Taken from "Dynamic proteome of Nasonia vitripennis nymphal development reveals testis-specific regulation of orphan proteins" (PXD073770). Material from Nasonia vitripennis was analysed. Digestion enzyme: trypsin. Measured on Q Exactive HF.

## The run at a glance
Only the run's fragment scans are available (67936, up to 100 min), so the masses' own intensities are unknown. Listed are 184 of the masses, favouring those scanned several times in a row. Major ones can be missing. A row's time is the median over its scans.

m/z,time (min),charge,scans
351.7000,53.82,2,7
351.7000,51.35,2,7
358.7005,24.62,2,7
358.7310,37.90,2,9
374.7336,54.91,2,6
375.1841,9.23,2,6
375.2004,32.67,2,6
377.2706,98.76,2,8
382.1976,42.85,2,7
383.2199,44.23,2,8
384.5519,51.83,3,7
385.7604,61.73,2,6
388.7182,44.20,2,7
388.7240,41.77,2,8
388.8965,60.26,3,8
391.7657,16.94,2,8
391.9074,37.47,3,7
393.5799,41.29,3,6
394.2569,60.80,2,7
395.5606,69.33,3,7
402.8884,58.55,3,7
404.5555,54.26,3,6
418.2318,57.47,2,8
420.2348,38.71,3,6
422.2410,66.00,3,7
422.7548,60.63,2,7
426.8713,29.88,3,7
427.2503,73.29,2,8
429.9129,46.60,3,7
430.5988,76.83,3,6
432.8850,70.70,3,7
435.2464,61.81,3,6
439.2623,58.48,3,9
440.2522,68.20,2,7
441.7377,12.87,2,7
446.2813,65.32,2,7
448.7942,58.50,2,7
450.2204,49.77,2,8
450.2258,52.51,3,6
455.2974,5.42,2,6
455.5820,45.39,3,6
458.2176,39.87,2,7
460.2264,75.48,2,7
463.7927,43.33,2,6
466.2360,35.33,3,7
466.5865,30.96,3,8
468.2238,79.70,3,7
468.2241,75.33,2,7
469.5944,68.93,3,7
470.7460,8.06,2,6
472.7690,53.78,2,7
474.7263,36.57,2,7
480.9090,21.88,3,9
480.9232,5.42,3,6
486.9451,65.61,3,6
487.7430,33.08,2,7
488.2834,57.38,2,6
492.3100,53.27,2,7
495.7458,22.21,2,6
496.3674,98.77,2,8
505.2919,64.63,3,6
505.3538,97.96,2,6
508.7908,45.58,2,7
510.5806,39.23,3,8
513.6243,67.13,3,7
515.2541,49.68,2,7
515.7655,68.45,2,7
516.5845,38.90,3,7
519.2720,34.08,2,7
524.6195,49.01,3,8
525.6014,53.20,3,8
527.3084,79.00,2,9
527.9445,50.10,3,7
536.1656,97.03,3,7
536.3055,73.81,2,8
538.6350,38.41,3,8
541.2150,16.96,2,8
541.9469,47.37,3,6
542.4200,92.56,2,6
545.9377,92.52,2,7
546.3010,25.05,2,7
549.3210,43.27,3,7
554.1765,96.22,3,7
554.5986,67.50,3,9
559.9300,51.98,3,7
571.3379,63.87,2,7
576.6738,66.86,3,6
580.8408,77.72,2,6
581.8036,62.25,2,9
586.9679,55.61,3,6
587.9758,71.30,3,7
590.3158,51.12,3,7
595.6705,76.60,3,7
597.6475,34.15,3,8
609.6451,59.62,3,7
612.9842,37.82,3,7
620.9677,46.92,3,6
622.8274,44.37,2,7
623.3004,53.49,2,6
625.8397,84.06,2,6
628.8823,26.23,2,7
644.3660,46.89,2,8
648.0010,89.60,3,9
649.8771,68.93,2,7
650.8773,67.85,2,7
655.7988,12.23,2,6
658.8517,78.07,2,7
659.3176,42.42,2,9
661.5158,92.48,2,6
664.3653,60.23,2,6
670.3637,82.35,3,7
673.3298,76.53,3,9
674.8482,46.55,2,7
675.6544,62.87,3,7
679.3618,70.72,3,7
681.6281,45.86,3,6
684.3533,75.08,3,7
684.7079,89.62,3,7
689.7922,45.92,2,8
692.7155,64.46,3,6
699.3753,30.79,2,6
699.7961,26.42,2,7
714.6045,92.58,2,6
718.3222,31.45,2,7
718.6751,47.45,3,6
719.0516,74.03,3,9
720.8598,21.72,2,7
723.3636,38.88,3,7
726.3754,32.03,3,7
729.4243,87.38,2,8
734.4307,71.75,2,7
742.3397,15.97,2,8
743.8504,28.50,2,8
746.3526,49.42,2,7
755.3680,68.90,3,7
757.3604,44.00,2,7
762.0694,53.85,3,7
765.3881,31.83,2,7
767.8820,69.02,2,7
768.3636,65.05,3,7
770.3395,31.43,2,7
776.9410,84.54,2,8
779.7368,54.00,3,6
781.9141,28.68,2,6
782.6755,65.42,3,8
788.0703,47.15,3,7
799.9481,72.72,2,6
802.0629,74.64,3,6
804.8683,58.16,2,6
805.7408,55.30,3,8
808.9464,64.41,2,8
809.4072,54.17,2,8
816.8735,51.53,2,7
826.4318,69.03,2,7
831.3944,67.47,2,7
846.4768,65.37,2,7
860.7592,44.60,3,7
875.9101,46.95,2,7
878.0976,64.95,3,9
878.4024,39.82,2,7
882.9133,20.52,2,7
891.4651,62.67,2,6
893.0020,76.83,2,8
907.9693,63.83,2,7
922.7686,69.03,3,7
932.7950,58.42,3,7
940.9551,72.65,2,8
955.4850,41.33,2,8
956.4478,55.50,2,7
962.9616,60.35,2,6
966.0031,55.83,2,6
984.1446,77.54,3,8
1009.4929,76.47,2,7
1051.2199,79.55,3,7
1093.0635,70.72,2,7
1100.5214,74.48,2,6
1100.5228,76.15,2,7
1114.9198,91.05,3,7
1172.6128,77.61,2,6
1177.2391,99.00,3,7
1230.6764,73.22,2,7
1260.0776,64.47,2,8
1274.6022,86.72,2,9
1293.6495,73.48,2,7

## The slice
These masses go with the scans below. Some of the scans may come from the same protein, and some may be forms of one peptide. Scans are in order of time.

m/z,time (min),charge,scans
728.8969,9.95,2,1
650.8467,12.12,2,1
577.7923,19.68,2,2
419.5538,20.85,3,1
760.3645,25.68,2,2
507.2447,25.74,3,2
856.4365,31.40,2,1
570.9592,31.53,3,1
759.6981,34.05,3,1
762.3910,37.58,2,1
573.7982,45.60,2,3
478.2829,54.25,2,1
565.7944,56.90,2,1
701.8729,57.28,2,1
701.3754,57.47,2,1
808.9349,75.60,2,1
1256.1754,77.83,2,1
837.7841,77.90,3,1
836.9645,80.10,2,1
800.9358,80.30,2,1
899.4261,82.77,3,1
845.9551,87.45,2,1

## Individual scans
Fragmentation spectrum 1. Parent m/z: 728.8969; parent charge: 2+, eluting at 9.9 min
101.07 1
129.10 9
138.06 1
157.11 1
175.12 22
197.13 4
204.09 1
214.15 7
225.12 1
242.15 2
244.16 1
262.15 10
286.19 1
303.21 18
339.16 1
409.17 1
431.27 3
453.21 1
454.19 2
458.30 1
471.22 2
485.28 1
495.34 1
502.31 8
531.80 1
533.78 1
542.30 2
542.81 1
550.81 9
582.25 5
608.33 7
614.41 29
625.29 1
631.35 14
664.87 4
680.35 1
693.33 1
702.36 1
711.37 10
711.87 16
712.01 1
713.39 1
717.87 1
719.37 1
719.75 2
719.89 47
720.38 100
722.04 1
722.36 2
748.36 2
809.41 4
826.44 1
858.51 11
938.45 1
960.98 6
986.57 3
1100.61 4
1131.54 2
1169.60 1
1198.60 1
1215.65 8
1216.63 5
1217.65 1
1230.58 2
Call: QLDNQKVEAQKR - high
Peak assignments: 720.38 is prec-NH3++ | 719.89 is prec-H2O++ | 175.12 is y1 | 303.21 is y2 | 631.35 is y5 | 858.51 is y7 | 550.81 is y9++ | 502.31 is y4 | 1215.65 is y10 | 214.15 is a2 | 608.33 is y10++ | 582.25 is b5-NH3 | 809.41 is b7-NH3 | 1100.61 is y9 | 664.87 is y11++ | 986.57 is y8 | 431.27 is y3 | 454.19 is b4-NH3 | 242.15 is b2 | 542.30 is y9-NH3++ | 471.22 is b4 | 339.16 is b3-H2O | 938.45 is b8-NH3 | 157.11 is y1-H2O | 1198.60 is y10-NH3 | 713.39 is y6-NH3 | 225.12 is b2-NH3 | 101.07 is a1 | 286.19 is y2-NH3 | 485.28 is y4-NH3 | 826.44 is b7 | 453.21 is b4-H2O

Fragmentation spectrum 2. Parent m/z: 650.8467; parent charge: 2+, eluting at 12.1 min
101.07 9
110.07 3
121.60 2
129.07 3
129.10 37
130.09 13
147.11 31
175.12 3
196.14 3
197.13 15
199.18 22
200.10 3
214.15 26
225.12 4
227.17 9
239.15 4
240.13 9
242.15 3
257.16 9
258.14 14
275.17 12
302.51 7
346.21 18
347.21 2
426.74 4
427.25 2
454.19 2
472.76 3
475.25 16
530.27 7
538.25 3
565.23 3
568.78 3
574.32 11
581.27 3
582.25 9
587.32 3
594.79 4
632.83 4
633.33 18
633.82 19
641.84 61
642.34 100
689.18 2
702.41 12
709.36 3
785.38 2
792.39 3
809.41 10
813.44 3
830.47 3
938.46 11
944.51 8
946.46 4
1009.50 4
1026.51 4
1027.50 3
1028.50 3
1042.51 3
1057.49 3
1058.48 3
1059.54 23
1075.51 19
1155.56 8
Compared with scan 1, the neutral mass is about 156.10 Da lighter. The peaks in common include that scan's b2. Moved by the same mass: that scan's y2 to 147.11 (y1 here), y3 to 275.17 (y2 here), y4 to 346.21 (y3 here), y5 to 475.25 (y4 here), y7 to 702.41 (y6 here).
Call: QLDNQKVEAQK - high
Peak assignments: 642.34 is prec-NH3++ | 641.84 is prec-H2O++ | 129.10 is y1-H2O | 147.11 is y1 | 214.15 is a2 | 1059.54 is y9 | 346.21 is y3 | 475.25 is y4 | 258.14 is y2-NH3 | 130.09 is y1-NH3 | 275.17 is y2 | 702.41 is y6 | 574.32 is y5 | 938.46 is b8-NH3 | 809.41 is b7-NH3 | 257.16 is y2-H2O | 101.07 is a1 | 582.25 is b5-NH3 | 944.51 is y8 | 530.27 is y9++ | 225.12 is b2-NH3 | 1009.50 is b9-NH3 | 1026.51 is b9 | 1042.51 is y9-NH3 | 472.76 is y8++ | 581.27 is b5-H2O | 813.44 is y7-NH3 | 568.78 is b10-H2O++ | 242.15 is b2 | 830.47 is y7 | 200.10 is int AQ | 709.36 is b6-H2O | 454.19 is b4-NH3

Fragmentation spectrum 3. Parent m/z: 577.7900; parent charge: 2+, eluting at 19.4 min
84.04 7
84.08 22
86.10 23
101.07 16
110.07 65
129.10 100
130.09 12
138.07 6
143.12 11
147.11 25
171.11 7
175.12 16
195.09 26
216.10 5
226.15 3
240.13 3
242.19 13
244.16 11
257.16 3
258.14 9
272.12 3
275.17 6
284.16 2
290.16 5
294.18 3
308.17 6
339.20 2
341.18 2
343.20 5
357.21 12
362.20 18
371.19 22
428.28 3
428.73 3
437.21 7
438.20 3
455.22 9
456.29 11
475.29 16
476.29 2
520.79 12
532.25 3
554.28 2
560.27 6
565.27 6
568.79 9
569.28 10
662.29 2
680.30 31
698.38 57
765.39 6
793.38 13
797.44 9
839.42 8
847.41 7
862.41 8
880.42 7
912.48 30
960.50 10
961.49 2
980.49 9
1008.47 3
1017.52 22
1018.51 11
Call: HGLEQDISQK - fairly high
Peak assignments: 129.10 is y1-H2O | 110.07 is immonium H | 680.30 is b6 | 195.09 is b2 | 147.11 is y1 | 86.10 is immonium L/I | 1017.52 is y9 | 84.08 is immonium K-NH3 | 371.19 is int LEQ | 362.20 is y3 | 475.29 is y4 | 101.07 is immonium Q | 793.38 is b7 | 130.09 is y1-NH3 | 143.12 is int GL-CO | 960.50 is y8 | 569.28 is prec-NH3++ | 568.79 is prec-H2O++ | 258.14 is y2-NH3 | 862.41 is b8-H2O | 437.21 is b4 | 847.41 is y7 | 880.42 is b8 | 171.11 is int GL | 84.04 is immonium E-H2O | 308.17 is b3 | 275.17 is y2 | 765.39 is a7 | 565.27 is b5 | 216.10 is int SQ | 290.16 is b3-H2O | 1008.47 is b9 | 257.16 is y2-H2O | 662.29 is b6-H2O

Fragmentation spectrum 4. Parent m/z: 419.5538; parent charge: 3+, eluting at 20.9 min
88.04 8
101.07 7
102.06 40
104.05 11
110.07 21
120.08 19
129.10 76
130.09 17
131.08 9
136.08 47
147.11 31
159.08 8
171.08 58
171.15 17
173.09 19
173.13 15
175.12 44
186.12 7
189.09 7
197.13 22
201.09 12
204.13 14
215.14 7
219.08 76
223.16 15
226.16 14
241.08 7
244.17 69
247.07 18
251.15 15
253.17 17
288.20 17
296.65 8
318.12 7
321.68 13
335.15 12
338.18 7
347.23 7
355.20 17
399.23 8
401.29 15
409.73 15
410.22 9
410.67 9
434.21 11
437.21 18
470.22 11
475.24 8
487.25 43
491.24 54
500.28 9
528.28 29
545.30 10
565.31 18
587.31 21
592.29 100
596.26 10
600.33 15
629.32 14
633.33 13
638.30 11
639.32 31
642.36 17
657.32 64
Call: LREEELNEPK - high
Peak assignments: 129.10 is y1-H2O | 244.17 is y2 | 657.32 is b5 | 487.25 is y4 | 102.06 is immonium E | 147.11 is y1 | 528.28 is b4 | 355.20 is y3-H2O | 253.17 is b2-NH3 | 130.09 is y1-NH3 | 600.33 is y5 | 629.32 is a5 | 226.16 is y2-H2O | 470.22 is y4-NH3 | 434.21 is b7-NH3++ | 399.23 is b3

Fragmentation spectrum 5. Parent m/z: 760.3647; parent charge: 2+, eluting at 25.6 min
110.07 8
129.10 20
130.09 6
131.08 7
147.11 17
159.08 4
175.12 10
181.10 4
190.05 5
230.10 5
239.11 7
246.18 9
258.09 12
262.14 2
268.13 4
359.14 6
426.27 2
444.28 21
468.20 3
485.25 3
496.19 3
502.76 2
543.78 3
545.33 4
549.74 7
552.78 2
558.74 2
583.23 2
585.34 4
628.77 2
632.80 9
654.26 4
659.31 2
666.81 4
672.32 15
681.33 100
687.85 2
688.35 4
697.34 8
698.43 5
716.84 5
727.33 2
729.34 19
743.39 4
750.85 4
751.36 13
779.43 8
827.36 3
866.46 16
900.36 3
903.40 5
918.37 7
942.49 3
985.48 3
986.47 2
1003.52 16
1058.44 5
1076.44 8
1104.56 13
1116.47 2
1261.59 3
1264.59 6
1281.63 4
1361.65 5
Call: SAPC(cam)THSSFTPTVK - high
Peak assignments: 681.33 is y12++ | 444.28 is y4 | 129.10 is y1-H2O | 147.11 is y1 | 866.46 is y8 | 1003.52 is y9 | 672.32 is y12-H2O++ | 1104.56 is y10 | 258.09 is int PC(cam) | 246.18 is y2 | 632.80 is y11++ | 110.07 is immonium H | 1076.44 is b10 | 779.43 is y7 | 239.11 is int TH | 131.08 is a2 | 130.09 is y1-NH3 | 359.14 is int PC(cam)T | 1264.59 is y11 | 230.10 is int PC(cam)-CO | 1361.65 is y12 | 1058.44 is b10-H2O | 716.84 is y13++ | 545.33 is y5 | 654.26 is b6 | 159.08 is b2 | 496.19 is int PC(cam)TH | 543.78 is y10-H2O++ | 426.27 is y4-H2O | 628.77 is b12-H2O++ | 583.23 is int PC(cam)THS | 552.78 is y10++

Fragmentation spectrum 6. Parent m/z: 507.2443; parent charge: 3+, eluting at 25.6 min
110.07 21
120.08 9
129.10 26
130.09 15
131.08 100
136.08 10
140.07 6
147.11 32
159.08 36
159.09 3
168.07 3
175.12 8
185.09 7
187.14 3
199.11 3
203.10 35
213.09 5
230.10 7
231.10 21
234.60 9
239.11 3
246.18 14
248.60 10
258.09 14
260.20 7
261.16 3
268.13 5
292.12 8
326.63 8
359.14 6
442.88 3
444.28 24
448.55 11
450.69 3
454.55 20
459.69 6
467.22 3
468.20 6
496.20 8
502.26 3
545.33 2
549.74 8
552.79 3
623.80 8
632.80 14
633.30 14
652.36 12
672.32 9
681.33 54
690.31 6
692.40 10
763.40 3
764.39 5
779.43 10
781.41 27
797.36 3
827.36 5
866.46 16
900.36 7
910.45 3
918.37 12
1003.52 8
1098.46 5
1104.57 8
Same neutral mass as scan 5, at another charge and at about the same time. The peaks in common include scan 5's y5, y7, y8, y9, y10, y10++, y11++ and y12++.
Call: SAPC(cam)THSSFTPTVK - high
Peak assignments: 131.08 is a2 | 681.33 is y12++ | 159.08 is b2 | 147.11 is y1 | 129.10 is y1-H2O | 444.28 is y4 | 110.07 is immonium H | 454.55 is y12+++ | 866.46 is y8 | 130.09 is y1-NH3 | 633.30 is y11++ isotope | 246.18 is y2 | 258.09 is int PC(cam) | 632.80 is y11++ | 779.43 is y7 | 692.40 is y6 | 120.08 is immonium F | 672.32 is y12-H2O++ | 1104.57 is y10 | 496.20 is int PC(cam)TH | 623.80 is y11-H2O++ | 1003.52 is y9 | 230.10 is int PC(cam)-CO | 359.14 is int PC(cam)T | 199.11 is int TP | 239.11 is int TH | 552.79 is y10++ | 502.26 is y9++ | 545.33 is y5

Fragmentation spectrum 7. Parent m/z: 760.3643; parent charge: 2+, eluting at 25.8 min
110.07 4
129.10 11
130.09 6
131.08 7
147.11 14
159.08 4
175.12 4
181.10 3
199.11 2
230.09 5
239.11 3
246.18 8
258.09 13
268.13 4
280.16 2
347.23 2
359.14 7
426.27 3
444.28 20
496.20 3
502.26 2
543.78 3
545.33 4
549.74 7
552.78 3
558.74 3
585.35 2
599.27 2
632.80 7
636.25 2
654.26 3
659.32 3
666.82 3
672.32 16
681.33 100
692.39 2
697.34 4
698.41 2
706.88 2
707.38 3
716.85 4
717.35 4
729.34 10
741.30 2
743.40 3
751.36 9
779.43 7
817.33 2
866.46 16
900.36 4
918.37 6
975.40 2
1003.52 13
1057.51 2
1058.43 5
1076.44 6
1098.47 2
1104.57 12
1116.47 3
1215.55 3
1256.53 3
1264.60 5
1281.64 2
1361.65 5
The same precursor as scan 5 and at about the same time. Shared peaks include that scan's y9, y10, y10++, y11, y11++, y12, y12++ and y13++.
Call: SAPC(cam)THSSFTPTVK - high
Peak assignments: 681.33 is y12++ | 444.28 is y4 | 672.32 is y12-H2O++ | 866.46 is y8 | 147.11 is y1 | 1003.52 is y9 | 258.09 is int PC(cam) | 1104.57 is y10 | 129.10 is y1-H2O | 751.36 is prec-H2O++ | 246.18 is y2 | 359.14 is int PC(cam)T | 131.08 is a2 | 779.43 is y7 | 632.80 is y11++ | 130.09 is y1-NH3 | 1076.44 is b10 | 1264.60 is y11 | 230.09 is int PC(cam)-CO | 1058.43 is b10-H2O | 1361.65 is y12 | 159.08 is b2 | 545.33 is y5 | 717.35 is y13++ isotope | 110.07 is immonium H | 716.85 is y13++ | 654.26 is b6 | 552.78 is y10++ | 1256.53 is b12-H2O | 181.10 is int TP-H2O | 239.11 is int TH | 543.78 is y10-H2O++ | 426.27 is y4-H2O | 975.40 is b9 | 199.11 is int TP | 502.26 is y9++ | 347.23 is y3 | 741.30 is b7 | 636.25 is b6-H2O

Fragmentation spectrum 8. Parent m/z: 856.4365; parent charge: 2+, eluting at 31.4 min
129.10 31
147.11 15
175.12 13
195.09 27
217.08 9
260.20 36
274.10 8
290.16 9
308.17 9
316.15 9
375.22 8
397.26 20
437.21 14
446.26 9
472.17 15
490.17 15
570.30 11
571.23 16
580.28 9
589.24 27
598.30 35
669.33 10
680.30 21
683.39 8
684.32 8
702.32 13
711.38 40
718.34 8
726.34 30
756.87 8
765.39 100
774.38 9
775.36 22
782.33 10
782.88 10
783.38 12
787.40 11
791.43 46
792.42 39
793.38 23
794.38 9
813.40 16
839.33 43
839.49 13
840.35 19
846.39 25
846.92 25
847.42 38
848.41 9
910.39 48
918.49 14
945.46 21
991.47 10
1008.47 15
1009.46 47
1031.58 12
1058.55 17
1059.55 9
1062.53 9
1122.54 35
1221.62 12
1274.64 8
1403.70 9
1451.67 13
Call: HGLEQDISQKEADIK picked at isotope +1 - high
Peak assignments: 765.39 is a7 | 847.42 is prec-NH3++ | 260.20 is y2 | 129.10 is y1-H2O | 726.34 is b13++ | 195.09 is b2 | 846.92 is prec-H2O++ | 793.38 is b7 | 775.36 is b7-H2O | 680.30 is b6 | 147.11 is y1 | 1008.47 is b9 | 918.49 is y8 | 437.21 is b4 | 1451.67 is b13 | 783.38 is b14++ isotope | 1031.58 is y9 | 787.40 is y14++ | 782.88 is b14++ | 308.17 is b3 | 316.15 is int DIS | 446.26 is y4 | 1403.70 is y12 | 774.38 is b14-NH3++ | 290.16 is b3-H2O | 375.22 is y3 | 1274.64 is y11

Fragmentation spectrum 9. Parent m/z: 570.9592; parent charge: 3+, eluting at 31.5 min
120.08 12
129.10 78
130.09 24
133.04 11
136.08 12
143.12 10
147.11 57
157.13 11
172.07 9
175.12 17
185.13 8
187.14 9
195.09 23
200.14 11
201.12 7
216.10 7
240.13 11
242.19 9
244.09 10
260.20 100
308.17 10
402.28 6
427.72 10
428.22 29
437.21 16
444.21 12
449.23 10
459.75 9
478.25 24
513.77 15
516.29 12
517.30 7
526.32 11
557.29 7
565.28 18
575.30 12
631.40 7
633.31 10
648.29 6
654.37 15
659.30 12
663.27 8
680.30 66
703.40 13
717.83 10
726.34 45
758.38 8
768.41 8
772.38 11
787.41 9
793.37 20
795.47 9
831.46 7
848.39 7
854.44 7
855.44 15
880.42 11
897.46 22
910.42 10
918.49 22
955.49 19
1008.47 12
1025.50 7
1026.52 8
Relative to scan 3, the neutral mass is about 556.29 Da heavier. The peaks in common include that scan's b3, b4, b5, b6, b7, b8, b9 and y1. Shifted by that mass: that scan's y2 to 831.46 (y7 here), y3 to 918.49 (y8 here).
Call: HGLEQDISQKEADIK - high
Peak assignments: 260.20 is y2 | 129.10 is y1-H2O | 680.30 is b6 | 147.11 is y1 | 726.34 is b13++ | 130.09 is y1-NH3 | 195.09 is b2 | 918.49 is y8 | 793.37 is b7 | 565.28 is b5 | 437.21 is b4 | 703.40 is y6 | 1008.47 is b9 | 444.21 is int QDIS | 575.30 is y5 | 516.29 is y9++ | 880.42 is b8 | 633.31 is b11++ | 244.09 is int QD | 717.83 is b13-NH3++ | 308.17 is b3 | 242.19 is y2-H2O | 787.41 is y14++ | 459.75 is y8++ | 663.27 is b6-NH3 | 201.12 is int IS | 557.29 is y5-H2O | 831.46 is y7 | 216.10 is int SQ

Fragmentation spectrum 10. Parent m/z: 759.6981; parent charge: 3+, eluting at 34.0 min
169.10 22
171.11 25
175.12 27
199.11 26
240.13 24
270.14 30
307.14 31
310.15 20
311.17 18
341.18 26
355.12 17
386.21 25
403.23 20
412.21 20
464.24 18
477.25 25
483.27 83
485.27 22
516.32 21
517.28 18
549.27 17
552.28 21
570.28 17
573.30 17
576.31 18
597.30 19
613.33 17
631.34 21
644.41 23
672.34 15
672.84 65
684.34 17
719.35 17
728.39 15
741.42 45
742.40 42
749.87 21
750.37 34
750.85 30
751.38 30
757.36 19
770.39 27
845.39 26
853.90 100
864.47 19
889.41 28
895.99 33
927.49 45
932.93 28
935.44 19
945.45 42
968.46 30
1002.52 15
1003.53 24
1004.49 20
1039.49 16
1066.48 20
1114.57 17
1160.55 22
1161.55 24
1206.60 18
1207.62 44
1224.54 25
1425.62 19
Call: TPAAASAPALSNSAMSNHNPPNR picked at isotope +1 - high
Peak assignments: 853.90 is y16++ | 483.27 is y4 | 968.46 is y19++ | 270.14 is b3 | 889.41 is y17++ | 932.93 is y18++ | 175.12 is y1 | 341.18 is b4 | 845.39 is y16-NH3++ | 199.11 is b2 | 171.11 is a2 | 1224.54 is y11 | 240.13 is int PAA | 552.28 is b7-H2O | 412.21 is b5 | 1066.48 is y9 | 935.44 is y8 | 597.30 is y5 | 1425.62 is y13 | 311.17 is int PAAA | 570.28 is b7 | 1039.49 is y21++

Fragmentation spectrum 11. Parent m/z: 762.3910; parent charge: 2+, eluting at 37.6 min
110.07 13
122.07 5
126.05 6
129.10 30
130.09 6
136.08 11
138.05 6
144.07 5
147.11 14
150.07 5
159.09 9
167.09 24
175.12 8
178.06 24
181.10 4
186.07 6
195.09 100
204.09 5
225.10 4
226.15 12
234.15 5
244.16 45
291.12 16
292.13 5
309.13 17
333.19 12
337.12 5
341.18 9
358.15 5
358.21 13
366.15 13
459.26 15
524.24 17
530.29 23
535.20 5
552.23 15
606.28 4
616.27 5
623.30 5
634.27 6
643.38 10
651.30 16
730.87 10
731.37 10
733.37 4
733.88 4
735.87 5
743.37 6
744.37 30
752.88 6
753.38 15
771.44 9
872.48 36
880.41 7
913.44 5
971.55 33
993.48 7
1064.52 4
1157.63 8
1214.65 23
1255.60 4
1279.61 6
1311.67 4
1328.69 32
Call: KVQSSIENTGEGFK - low
Peak assignments: 129.10 is y1-H2O | 530.29 is b5 | 753.38 is prec-H2O++ | 147.11 is y1 | 333.19 is y3-H2O | 643.38 is b6 | 130.09 is y1-NH3

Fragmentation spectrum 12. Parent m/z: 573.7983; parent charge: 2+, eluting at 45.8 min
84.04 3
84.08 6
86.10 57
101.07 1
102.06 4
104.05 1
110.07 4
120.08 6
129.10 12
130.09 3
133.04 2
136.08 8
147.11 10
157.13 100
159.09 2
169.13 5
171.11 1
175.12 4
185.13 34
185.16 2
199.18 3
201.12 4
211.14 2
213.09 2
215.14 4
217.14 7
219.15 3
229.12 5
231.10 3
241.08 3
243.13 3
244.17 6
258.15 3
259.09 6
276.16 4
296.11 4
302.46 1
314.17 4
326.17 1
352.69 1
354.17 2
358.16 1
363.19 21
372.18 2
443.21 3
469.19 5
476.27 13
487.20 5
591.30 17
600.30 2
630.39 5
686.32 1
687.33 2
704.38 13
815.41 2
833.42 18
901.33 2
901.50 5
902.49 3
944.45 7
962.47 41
Call: AIEEIDISEK - high
Peak assignments: 157.13 is a2 | 86.10 is immonium L/I | 962.47 is y8 | 185.13 is b2 | 363.19 is y3 | 833.42 is y7 | 591.30 is y5 | 704.38 is y6 | 476.27 is y4 | 129.10 is y1-H2O | 147.11 is y1 | 944.45 is y8-H2O | 84.08 is immonium K-NH3 | 259.09 is int EE | 487.20 is int EEID | 229.12 is int ID | 201.12 is int IS | 314.17 is b3 | 215.14 is int IE-CO | 276.16 is y2 | 102.06 is immonium E | 231.10 is int EE-CO | 130.09 is y1-NH3 | 243.13 is int IE | 241.08 is int EE-H2O | 258.15 is y2-H2O | 443.21 is b4 | 84.04 is immonium E-H2O | 815.41 is y7-H2O | 354.17 is int IEE-H2O | 372.18 is int IEE | 352.69 is y6++ | 358.16 is int EID

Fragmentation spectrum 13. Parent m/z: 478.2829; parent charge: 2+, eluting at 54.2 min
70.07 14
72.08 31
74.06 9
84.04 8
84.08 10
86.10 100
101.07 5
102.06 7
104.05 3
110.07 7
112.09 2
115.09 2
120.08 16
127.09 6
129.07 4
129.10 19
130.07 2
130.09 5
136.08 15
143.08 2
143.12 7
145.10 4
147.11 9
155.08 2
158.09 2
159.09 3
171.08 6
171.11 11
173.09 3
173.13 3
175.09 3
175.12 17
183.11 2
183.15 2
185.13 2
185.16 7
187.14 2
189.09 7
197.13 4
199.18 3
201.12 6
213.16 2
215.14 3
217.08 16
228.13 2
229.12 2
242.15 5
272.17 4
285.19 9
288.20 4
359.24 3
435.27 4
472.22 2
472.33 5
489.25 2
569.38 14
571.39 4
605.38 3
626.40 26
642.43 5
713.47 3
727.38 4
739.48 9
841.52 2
Call: TDIGPLLAR - high
Peak assignments: 86.10 is immonium L/I | 626.40 is y6 | 175.12 is y1 | 217.08 is b2 | 569.38 is y5 | 70.07 is immonium P | 171.11 is int IG | 285.19 is y5++ | 739.48 is y7 | 74.06 is a1 | 143.12 is int IG-CO | 189.09 is a2 | 127.09 is int GP-CO | 472.33 is y4 | 359.24 is y3 | 155.08 is int GP | 158.09 is y1-NH3 | 185.13 is int LA | 112.09 is immonium R-NH3

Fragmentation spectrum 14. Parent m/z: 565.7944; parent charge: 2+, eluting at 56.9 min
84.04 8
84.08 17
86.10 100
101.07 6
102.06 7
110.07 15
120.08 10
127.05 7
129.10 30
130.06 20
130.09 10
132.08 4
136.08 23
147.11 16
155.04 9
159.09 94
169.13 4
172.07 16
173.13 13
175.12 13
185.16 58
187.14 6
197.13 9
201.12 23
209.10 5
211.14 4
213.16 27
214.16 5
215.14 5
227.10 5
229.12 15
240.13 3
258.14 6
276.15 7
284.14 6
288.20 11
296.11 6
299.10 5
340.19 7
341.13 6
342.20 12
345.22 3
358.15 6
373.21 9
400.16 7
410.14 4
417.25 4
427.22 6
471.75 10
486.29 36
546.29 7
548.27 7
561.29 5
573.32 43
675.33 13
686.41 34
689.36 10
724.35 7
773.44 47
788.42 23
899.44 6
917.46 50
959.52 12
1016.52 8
Call: GNWSISPLEK - high
Peak assignments: 86.10 is immonium L/I | 159.09 is immonium W | 773.44 is y7 | 573.32 is y5 | 486.29 is y4 | 686.41 is y6 | 129.10 is y1-H2O | 201.12 is int SI | 84.08 is immonium K-NH3 | 172.07 is b2 | 147.11 is y1 | 173.13 is int SI-CO | 959.52 is y8 | 130.09 is y1-NH3 | 471.75 is y8-NH3++ | 155.04 is b2-NH3 | 84.04 is immonium E-H2O | 102.06 is immonium E | 724.35 is b7-H2O | 276.15 is y2 | 340.19 is int PLE | 258.14 is y2-H2O | 358.15 is b3 | 427.22 is int SPLE | 341.13 is b3-NH3 | 211.14 is int PL
Likely interfering peptide: IVELEEELR (2+), giving 175.12 is y1 | 213.16 is b2 | 288.20 is y2 | 342.20 is b3 | 417.25 is y3 | 546.29 is y4 | 675.33 is y5 | 788.42 is y6 | 917.46 is y7 | 1016.52 is y8

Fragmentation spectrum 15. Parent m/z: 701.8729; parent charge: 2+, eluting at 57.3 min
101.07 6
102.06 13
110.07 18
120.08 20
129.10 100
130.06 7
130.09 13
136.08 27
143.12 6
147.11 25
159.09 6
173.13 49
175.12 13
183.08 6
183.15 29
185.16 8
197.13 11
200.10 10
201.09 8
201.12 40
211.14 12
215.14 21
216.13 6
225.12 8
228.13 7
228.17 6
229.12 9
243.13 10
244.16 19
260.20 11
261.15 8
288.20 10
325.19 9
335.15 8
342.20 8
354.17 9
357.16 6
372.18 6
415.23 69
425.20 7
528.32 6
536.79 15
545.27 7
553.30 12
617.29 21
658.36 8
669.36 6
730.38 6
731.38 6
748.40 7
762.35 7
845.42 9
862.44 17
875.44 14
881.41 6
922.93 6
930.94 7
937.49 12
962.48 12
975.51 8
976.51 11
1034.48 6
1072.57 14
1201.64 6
Call: SLEPINGYIPGNK picked at isotope +1 - high
Peak assignments: 129.10 is y1-H2O | 415.23 is y4 | 173.13 is a2 | 201.12 is b2 | 136.08 is immonium Y | 147.11 is y1 | 862.44 is y8 | 536.79 is y10++ | 1072.57 is y10 | 102.06 is immonium E | 130.09 is y1-NH3 | 845.42 is y8-NH3 | 325.19 is int PIN | 261.15 is y2 | 545.27 is int PINGY | 748.40 is y7

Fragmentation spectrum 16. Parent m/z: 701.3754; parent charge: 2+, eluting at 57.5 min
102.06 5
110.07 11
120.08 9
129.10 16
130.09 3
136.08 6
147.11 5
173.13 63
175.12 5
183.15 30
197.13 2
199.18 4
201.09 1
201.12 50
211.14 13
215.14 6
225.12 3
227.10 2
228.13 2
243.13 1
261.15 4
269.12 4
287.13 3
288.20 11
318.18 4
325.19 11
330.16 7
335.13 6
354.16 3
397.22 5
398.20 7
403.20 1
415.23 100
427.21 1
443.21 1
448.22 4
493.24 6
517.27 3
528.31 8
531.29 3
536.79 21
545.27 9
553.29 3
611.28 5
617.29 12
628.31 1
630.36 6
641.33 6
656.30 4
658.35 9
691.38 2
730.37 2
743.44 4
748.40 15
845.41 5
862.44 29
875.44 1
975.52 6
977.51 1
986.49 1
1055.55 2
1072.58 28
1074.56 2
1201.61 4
Call: SLEPINGYIPGNK - high
Peak assignments: 415.23 is y4 | 173.13 is a2 | 201.12 is b2 | 183.15 is int PI-CO | 862.44 is y8 | 1072.58 is y10 | 536.79 is y10++ | 129.10 is y1-H2O | 748.40 is y7 | 211.14 is int PI | 325.19 is int PIN | 658.35 is int PINGYI | 545.27 is int PINGY | 330.16 is b3 | 398.20 is y4-NH3 | 215.14 is int LE-CO | 975.52 is y9 | 335.13 is int NGY | 136.08 is immonium Y | 102.06 is immonium E | 147.11 is y1 | 397.22 is y4-H2O | 845.41 is y8-NH3 | 269.12 is int PGN | 318.18 is y3 | 448.22 is int INGY | 261.15 is y2 | 225.12 is int LE-H2O | 130.09 is y1-NH3 | 691.38 is y6 | 228.13 is int IN | 1055.55 is y10-NH3 | 227.10 is int EP | 243.13 is int LE | 427.21 is b4

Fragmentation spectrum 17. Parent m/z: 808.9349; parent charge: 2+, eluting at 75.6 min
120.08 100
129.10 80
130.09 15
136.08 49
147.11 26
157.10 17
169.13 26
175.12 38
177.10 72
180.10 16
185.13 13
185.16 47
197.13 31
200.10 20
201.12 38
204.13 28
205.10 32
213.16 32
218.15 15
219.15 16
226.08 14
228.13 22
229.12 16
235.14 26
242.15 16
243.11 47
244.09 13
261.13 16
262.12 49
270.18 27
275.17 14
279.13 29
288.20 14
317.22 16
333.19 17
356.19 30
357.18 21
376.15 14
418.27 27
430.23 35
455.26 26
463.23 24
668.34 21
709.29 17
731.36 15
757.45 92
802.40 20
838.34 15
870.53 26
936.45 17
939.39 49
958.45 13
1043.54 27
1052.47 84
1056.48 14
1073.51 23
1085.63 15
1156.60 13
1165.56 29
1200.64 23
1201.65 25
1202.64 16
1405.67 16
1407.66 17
Call: GVLM(ox)DSQLPLETLGK - high
Peak assignments: 757.45 is y7 | 129.10 is a2 | 204.13 is y2 | 270.18 is b3 | 418.27 is y4 | 870.53 is y8 | 147.11 is y1 | 1201.65 is y11 isotope | 1200.64 is y11 | 157.10 is b2 | 317.22 is y3 | 1085.63 is y10 | 130.09 is y1-NH3 | 376.15 is int LM(ox)D

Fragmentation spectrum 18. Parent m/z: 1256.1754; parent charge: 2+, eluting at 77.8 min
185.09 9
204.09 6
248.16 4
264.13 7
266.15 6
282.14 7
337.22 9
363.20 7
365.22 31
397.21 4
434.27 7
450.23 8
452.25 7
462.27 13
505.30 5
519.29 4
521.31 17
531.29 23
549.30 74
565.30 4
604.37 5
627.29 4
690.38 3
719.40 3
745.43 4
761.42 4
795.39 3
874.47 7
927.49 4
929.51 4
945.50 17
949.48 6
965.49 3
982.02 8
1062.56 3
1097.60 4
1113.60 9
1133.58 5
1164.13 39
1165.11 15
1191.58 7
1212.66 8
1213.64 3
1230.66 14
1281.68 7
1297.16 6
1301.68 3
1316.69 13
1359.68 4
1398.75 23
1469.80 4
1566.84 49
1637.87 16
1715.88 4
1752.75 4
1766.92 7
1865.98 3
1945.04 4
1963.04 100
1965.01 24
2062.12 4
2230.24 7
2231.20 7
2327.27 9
Call: SPPPAVPVEAPAPAPAITEDVASVTK - high
Peak assignments: 1963.04 is y20 | 549.30 is b6 | 1566.84 is y16 | 1164.13 is y24++ | 365.22 is int PPAV | 531.29 is b6-H2O | 1398.75 is y14 | 945.50 is b10 | 521.31 is a6 | 1637.87 is y17 | 1230.66 is y12 | 462.27 is int PPPAV | 1113.60 is b12 | 2327.27 is y24 | 185.09 is b2 | 982.02 is y20++ | 450.23 is b5 | 1212.66 is y25++ | 363.20 is int PPPA | 1281.68 is b14 | 264.13 is b3-H2O | 282.14 is b3 | 874.47 is b9 | 1766.92 is y18 | 949.48 is y9 | 266.15 is int PPA | 604.37 is y6 | 505.30 is y5 | 2062.12 is y21 | 397.21 is int PVEA | 745.43 is b8 | 927.49 is b10-H2O | 248.16 is y2 | 565.30 is int PVEAPA | 1469.80 is y15 | 1945.04 is y20-H2O | 1865.98 is y19 | 1062.56 is y10 | 719.40 is y7 | 1213.64 is y12-NH3

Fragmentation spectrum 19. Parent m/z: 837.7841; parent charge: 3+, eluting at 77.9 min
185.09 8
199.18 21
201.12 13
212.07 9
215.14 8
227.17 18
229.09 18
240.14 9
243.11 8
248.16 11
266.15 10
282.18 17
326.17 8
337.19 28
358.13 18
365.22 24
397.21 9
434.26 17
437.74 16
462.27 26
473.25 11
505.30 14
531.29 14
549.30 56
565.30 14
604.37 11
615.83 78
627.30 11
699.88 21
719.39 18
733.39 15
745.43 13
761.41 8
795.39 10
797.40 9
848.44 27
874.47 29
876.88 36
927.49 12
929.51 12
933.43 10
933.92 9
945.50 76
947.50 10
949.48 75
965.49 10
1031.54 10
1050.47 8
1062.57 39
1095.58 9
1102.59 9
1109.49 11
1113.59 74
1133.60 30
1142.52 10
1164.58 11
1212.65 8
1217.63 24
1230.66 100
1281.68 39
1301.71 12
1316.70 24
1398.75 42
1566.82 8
Same neutral mass as scan 18, at another charge and at about the same time. Recurring here: scan 18's y6, y7, y9, y10, y12, y14, y16 and y25++.
Call: SPPPAVPVEAPAPAPAITEDVASVTK - high
Peak assignments: 1230.66 is y12 | 615.83 is y12++ | 945.50 is b10 | 949.48 is y9 | 1113.59 is b12 | 549.30 is b6 | 1398.75 is y14 | 1281.68 is b14 | 1062.57 is y10 | 1133.60 is y11 | 874.47 is b9 | 337.19 is int APAP | 848.44 is y8 | 462.27 is int PPPAV | 365.22 is int PPAV | 699.88 is y14++ | 719.39 is y7 | 282.18 is int PAI | 434.26 is y4 | 531.29 is b6-H2O | 565.30 is int PVEAPA | 505.30 is y5 | 745.43 is b8 | 201.12 is int VT | 927.49 is b10-H2O | 248.16 is y2 | 604.37 is y6 | 627.30 is int PAITED | 266.15 is int PPA | 397.21 is int PVEA | 1095.58 is b12-H2O | 240.14 is int APA | 1566.82 is y16 | 1212.65 is y25++ | 326.17 is int PVE | 215.14 is int IT | 185.09 is b2

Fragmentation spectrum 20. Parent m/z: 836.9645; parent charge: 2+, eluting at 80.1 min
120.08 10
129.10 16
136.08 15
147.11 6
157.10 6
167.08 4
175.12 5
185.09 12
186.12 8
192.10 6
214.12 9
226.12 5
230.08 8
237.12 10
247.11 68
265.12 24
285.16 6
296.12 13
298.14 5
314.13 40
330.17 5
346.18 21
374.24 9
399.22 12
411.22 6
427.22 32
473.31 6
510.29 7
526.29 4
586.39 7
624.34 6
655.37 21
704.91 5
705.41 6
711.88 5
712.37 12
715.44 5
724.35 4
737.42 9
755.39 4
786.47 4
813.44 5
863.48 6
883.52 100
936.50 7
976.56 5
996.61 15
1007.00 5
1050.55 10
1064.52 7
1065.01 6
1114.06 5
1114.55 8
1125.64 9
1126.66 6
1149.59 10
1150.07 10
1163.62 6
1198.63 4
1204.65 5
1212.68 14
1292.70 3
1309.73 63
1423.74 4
Call: YTVPSELPAELVNIK - high
Peak assignments: 883.52 is y8 | 247.11 is b2-H2O | 1309.73 is y12 | 314.13 is int PSE | 427.22 is int PSEL | 265.12 is b2 | 346.18 is b3-H2O | 655.37 is y12++ | 129.10 is y1-H2O | 996.61 is y9 | 136.08 is immonium Y | 1212.68 is y11 | 296.12 is int PSE-H2O | 185.09 is int PS | 237.12 is a2 | 374.24 is y3 | 214.12 is int VN | 1125.64 is y10 | 186.12 is int VN-CO | 586.39 is y5 | 510.29 is int PAELV | 147.11 is y1 | 157.10 is int PS-CO | 411.22 is int ELPA | 705.41 is y13++ isotope | 473.31 is y4 | 624.34 is int PAELVN | 715.44 is y6 | 704.91 is y13++ | 298.14 is int PAE | 330.17 is int SEL | 786.47 is y7 | 167.08 is int PS-H2O | 1292.70 is y12-NH3

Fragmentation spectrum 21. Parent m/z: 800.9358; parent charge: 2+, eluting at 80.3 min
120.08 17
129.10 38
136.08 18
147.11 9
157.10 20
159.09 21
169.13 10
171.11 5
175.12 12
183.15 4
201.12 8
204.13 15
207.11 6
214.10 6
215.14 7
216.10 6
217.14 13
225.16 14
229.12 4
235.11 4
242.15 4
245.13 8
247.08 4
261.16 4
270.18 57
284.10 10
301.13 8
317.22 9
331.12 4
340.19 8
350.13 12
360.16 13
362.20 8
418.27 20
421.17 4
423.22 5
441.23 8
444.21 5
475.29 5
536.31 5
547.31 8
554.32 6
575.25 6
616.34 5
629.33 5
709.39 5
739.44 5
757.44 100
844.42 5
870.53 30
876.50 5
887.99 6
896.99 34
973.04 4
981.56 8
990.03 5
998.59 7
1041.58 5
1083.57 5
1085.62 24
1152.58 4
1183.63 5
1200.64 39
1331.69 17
Compared with scan 17, the neutral mass is about 16.00 Da lighter. Recurring here: scan 17's y1, y2, y3, y4, y7, y8, y10 and y11.
Call: GVLMDSQLPLETLGK - high
Peak assignments: 757.44 is y7 | 270.18 is b3 | 1200.64 is y11 | 129.10 is a2 | 870.53 is y8 | 1085.62 is y10 | 418.27 is y4 | 157.10 is b2 | 1331.69 is y12 | 204.13 is y2 | 217.14 is int LM-CO | 360.16 is int LMD | 147.11 is y1 | 317.22 is y3 | 340.19 is int PLE | 245.13 is int LM | 981.56 is y9-NH3 | 441.23 is int PLET | 998.59 is y9 | 215.14 is int TL | 554.32 is int PLETL | 216.10 is int SQ | 1183.63 is y11-NH3 | 739.44 is y7-H2O | 444.21 is int DSQL | 844.42 is b8 | 171.11 is int LG | 242.15 is int QL | 331.12 is int DSQ | 247.08 is int MD

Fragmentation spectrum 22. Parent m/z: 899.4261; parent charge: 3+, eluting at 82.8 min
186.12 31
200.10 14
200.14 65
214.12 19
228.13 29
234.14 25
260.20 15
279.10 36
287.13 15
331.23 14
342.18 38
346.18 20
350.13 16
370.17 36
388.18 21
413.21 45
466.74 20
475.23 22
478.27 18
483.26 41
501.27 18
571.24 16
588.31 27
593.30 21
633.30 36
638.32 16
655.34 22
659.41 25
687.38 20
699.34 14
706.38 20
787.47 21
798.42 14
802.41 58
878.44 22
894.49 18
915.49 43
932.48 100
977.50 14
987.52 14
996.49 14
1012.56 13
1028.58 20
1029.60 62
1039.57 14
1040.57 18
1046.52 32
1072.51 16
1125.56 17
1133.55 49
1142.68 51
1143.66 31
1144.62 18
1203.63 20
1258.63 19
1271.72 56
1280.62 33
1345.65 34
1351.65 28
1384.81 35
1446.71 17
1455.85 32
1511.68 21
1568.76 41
Call: SAQTILDNNNLC(cam)AFSNPELDMISK picked at isotope +1 - very low; SAQTILDNN(deam)NLC(cam)AFSNPELDMISK - very low; SAQTILDN(deam)NNLC(cam)AFSNPELDMISK - very low; SAQTILDNNN(deam)LC(cam)AFSNPELDMISK - very low
The extra dalton could be deamidation or an isotope peak.
Peak assignments for the leading candidate: 932.48 is y8 | 1133.55 is y10 | 483.26 is b5-H2O | 342.18 is int NNL | 370.17 is b4-H2O | 1280.62 is y11 | 1046.52 is y9 | 1351.65 is y12 | 234.14 is y2 | 388.18 is b4 | 1511.68 is y13 | 593.30 is y5 | 466.74 is y8++ | 706.38 is y6 | 501.27 is b5 | 478.27 is y4 | 287.13 is b3 | 699.34 is int PELDMI

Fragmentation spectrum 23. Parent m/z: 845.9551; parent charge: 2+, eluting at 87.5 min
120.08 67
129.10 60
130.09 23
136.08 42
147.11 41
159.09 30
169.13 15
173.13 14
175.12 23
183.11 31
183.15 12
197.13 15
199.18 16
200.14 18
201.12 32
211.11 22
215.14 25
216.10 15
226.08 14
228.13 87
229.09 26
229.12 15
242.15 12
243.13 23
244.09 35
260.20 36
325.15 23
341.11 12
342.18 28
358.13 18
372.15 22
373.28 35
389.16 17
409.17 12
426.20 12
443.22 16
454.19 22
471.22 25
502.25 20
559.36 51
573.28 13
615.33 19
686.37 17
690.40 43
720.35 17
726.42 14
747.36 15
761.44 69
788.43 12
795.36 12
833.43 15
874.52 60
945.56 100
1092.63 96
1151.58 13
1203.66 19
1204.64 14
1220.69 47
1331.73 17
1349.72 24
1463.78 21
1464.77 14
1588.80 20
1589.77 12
Call: LNNEQFALAMWLIK - high
Peak assignments: 945.56 is y8 | 1092.63 is y9 | 228.13 is b2 | 761.44 is y6 | 120.08 is immonium F | 129.10 is y1-H2O | 874.52 is y7 | 559.36 is y4 | 1220.69 is y10 | 690.40 is y5 | 147.11 is y1 | 260.20 is y2 | 244.09 is int NE | 373.28 is y3 | 159.09 is immonium W | 342.18 is b3 | 229.09 is int NN | 471.22 is b4 | 1349.72 is y11 | 130.09 is y1-NH3 | 325.15 is b3-NH3 | 211.11 is b2-NH3 | 454.19 is b4-NH3 | 1463.78 is y12 | 502.25 is int LAMW | 1203.66 is y10-NH3 | 200.14 is a2 | 1331.73 is y11-H2O | 389.16 is int AMW | 443.22 is a4 | 216.10 is int NE-CO | 226.08 is int NE-H2O

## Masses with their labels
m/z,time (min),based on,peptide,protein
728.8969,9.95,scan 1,QLDNQKVEAQKR,Epidermal growth factor receptor substrate 15-like 1 (A0A7M7Q5C0)
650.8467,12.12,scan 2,QLDNQKVEAQK,Epidermal growth factor receptor substrate 15-like 1 (A0A7M7Q5C0)
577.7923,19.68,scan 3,HGLEQDISQK,Epidermal growth factor receptor substrate 15-like 1 (A0A7M7Q5C0)
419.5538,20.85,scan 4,LREEELNEPK,Uncharacterized protein (A0A7M7G403)
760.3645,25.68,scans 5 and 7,SAPC(cam)THSSFTPTVK,Epidermal growth factor receptor substrate 15-like 1 (A0A7M7Q5C0)
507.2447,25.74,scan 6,SAPC(cam)THSSFTPTVK,Epidermal growth factor receptor substrate 15-like 1 (A0A7M7Q5C0)
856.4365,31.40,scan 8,HGLEQDISQKEADIK picked at isotope +1,Epidermal growth factor receptor substrate 15-like 1 (A0A7M7Q5C0)
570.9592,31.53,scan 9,HGLEQDISQKEADIK,Epidermal growth factor receptor substrate 15-like 1 (A0A7M7Q5C0)
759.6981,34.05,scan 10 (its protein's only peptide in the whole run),TPAAASAPALSNSAMSNHNPPNR picked at isotope +1,RING-type domain-containing protein (A0A7M7INP5) (rests on one peptide)
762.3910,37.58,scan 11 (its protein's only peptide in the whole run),KVQSSIENTGEGFK (uncertain),"Uncharacterized protein (A0A7M7H605), if the peptide is right (rests on one peptide)"
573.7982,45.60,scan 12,AIEEIDISEK,Uncharacterized protein (A0A7M7G403)
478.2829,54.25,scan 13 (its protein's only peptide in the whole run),TDIGPLLAR,RING-type domain-containing protein (A0A7M7INP5) (rests on one peptide)
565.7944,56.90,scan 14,GNWSISPLEK,Epidermal growth factor receptor substrate 15-like 1 (A0A7M7Q5C0)
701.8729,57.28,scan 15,SLEPINGYIPGNK picked at isotope +1,Epidermal growth factor receptor substrate 15-like 1 (A0A7M7Q5C0)
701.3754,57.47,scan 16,SLEPINGYIPGNK,Epidermal growth factor receptor substrate 15-like 1 (A0A7M7Q5C0)
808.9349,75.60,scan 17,GVLM(ox)DSQLPLETLGK,Epidermal growth factor receptor substrate 15-like 1 (A0A7M7Q5C0)
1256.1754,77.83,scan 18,SPPPAVPVEAPAPAPAITEDVASVTK,Uncharacterized protein (A0A7M7G403)
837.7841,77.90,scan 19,SPPPAVPVEAPAPAPAITEDVASVTK,Uncharacterized protein (A0A7M7G403)
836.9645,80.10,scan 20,YTVPSELPAELVNIK,Epidermal growth factor receptor substrate 15-like 1 (A0A7M7Q5C0)
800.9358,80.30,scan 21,GVLMDSQLPLETLGK,Epidermal growth factor receptor substrate 15-like 1 (A0A7M7Q5C0)
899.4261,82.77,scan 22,SAQTILDNNNLC(cam)AFSNPELDMISK picked at isotope +1 (uncertain),Epidermal growth factor receptor substrate 15-like 1 (A0A7M7Q5C0)
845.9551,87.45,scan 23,LNNEQFALAMWLIK,Epidermal growth factor receptor substrate 15-like 1 (A0A7M7Q5C0)

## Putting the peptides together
- Scans 1, 2, 3, 5, 6, 7, 8, 9, 14, 15, 16, 17, 20, 21, 22 and 23: 11 peptides of Epidermal growth factor receptor substrate 15-like 1 (A0A7M7Q5C0). These scans cover residues 40-63, 72-84, 87-101, 133-147, 244-257, 282-305, 315-329 and 351-362 of its 687 residues.
- Scans 4, 12, 18 and 19: 3 peptides of Uncharacterized protein (100119412, A0A7M7G403). These scans cover residues 375-384 and 675-710 of its 740 residues.
- Scans 10 and 13: 2 peptides of RING-type domain-containing protein (A0A7M7INP5). These scans cover residues 686-708 and 716-724 of its 1330 residues.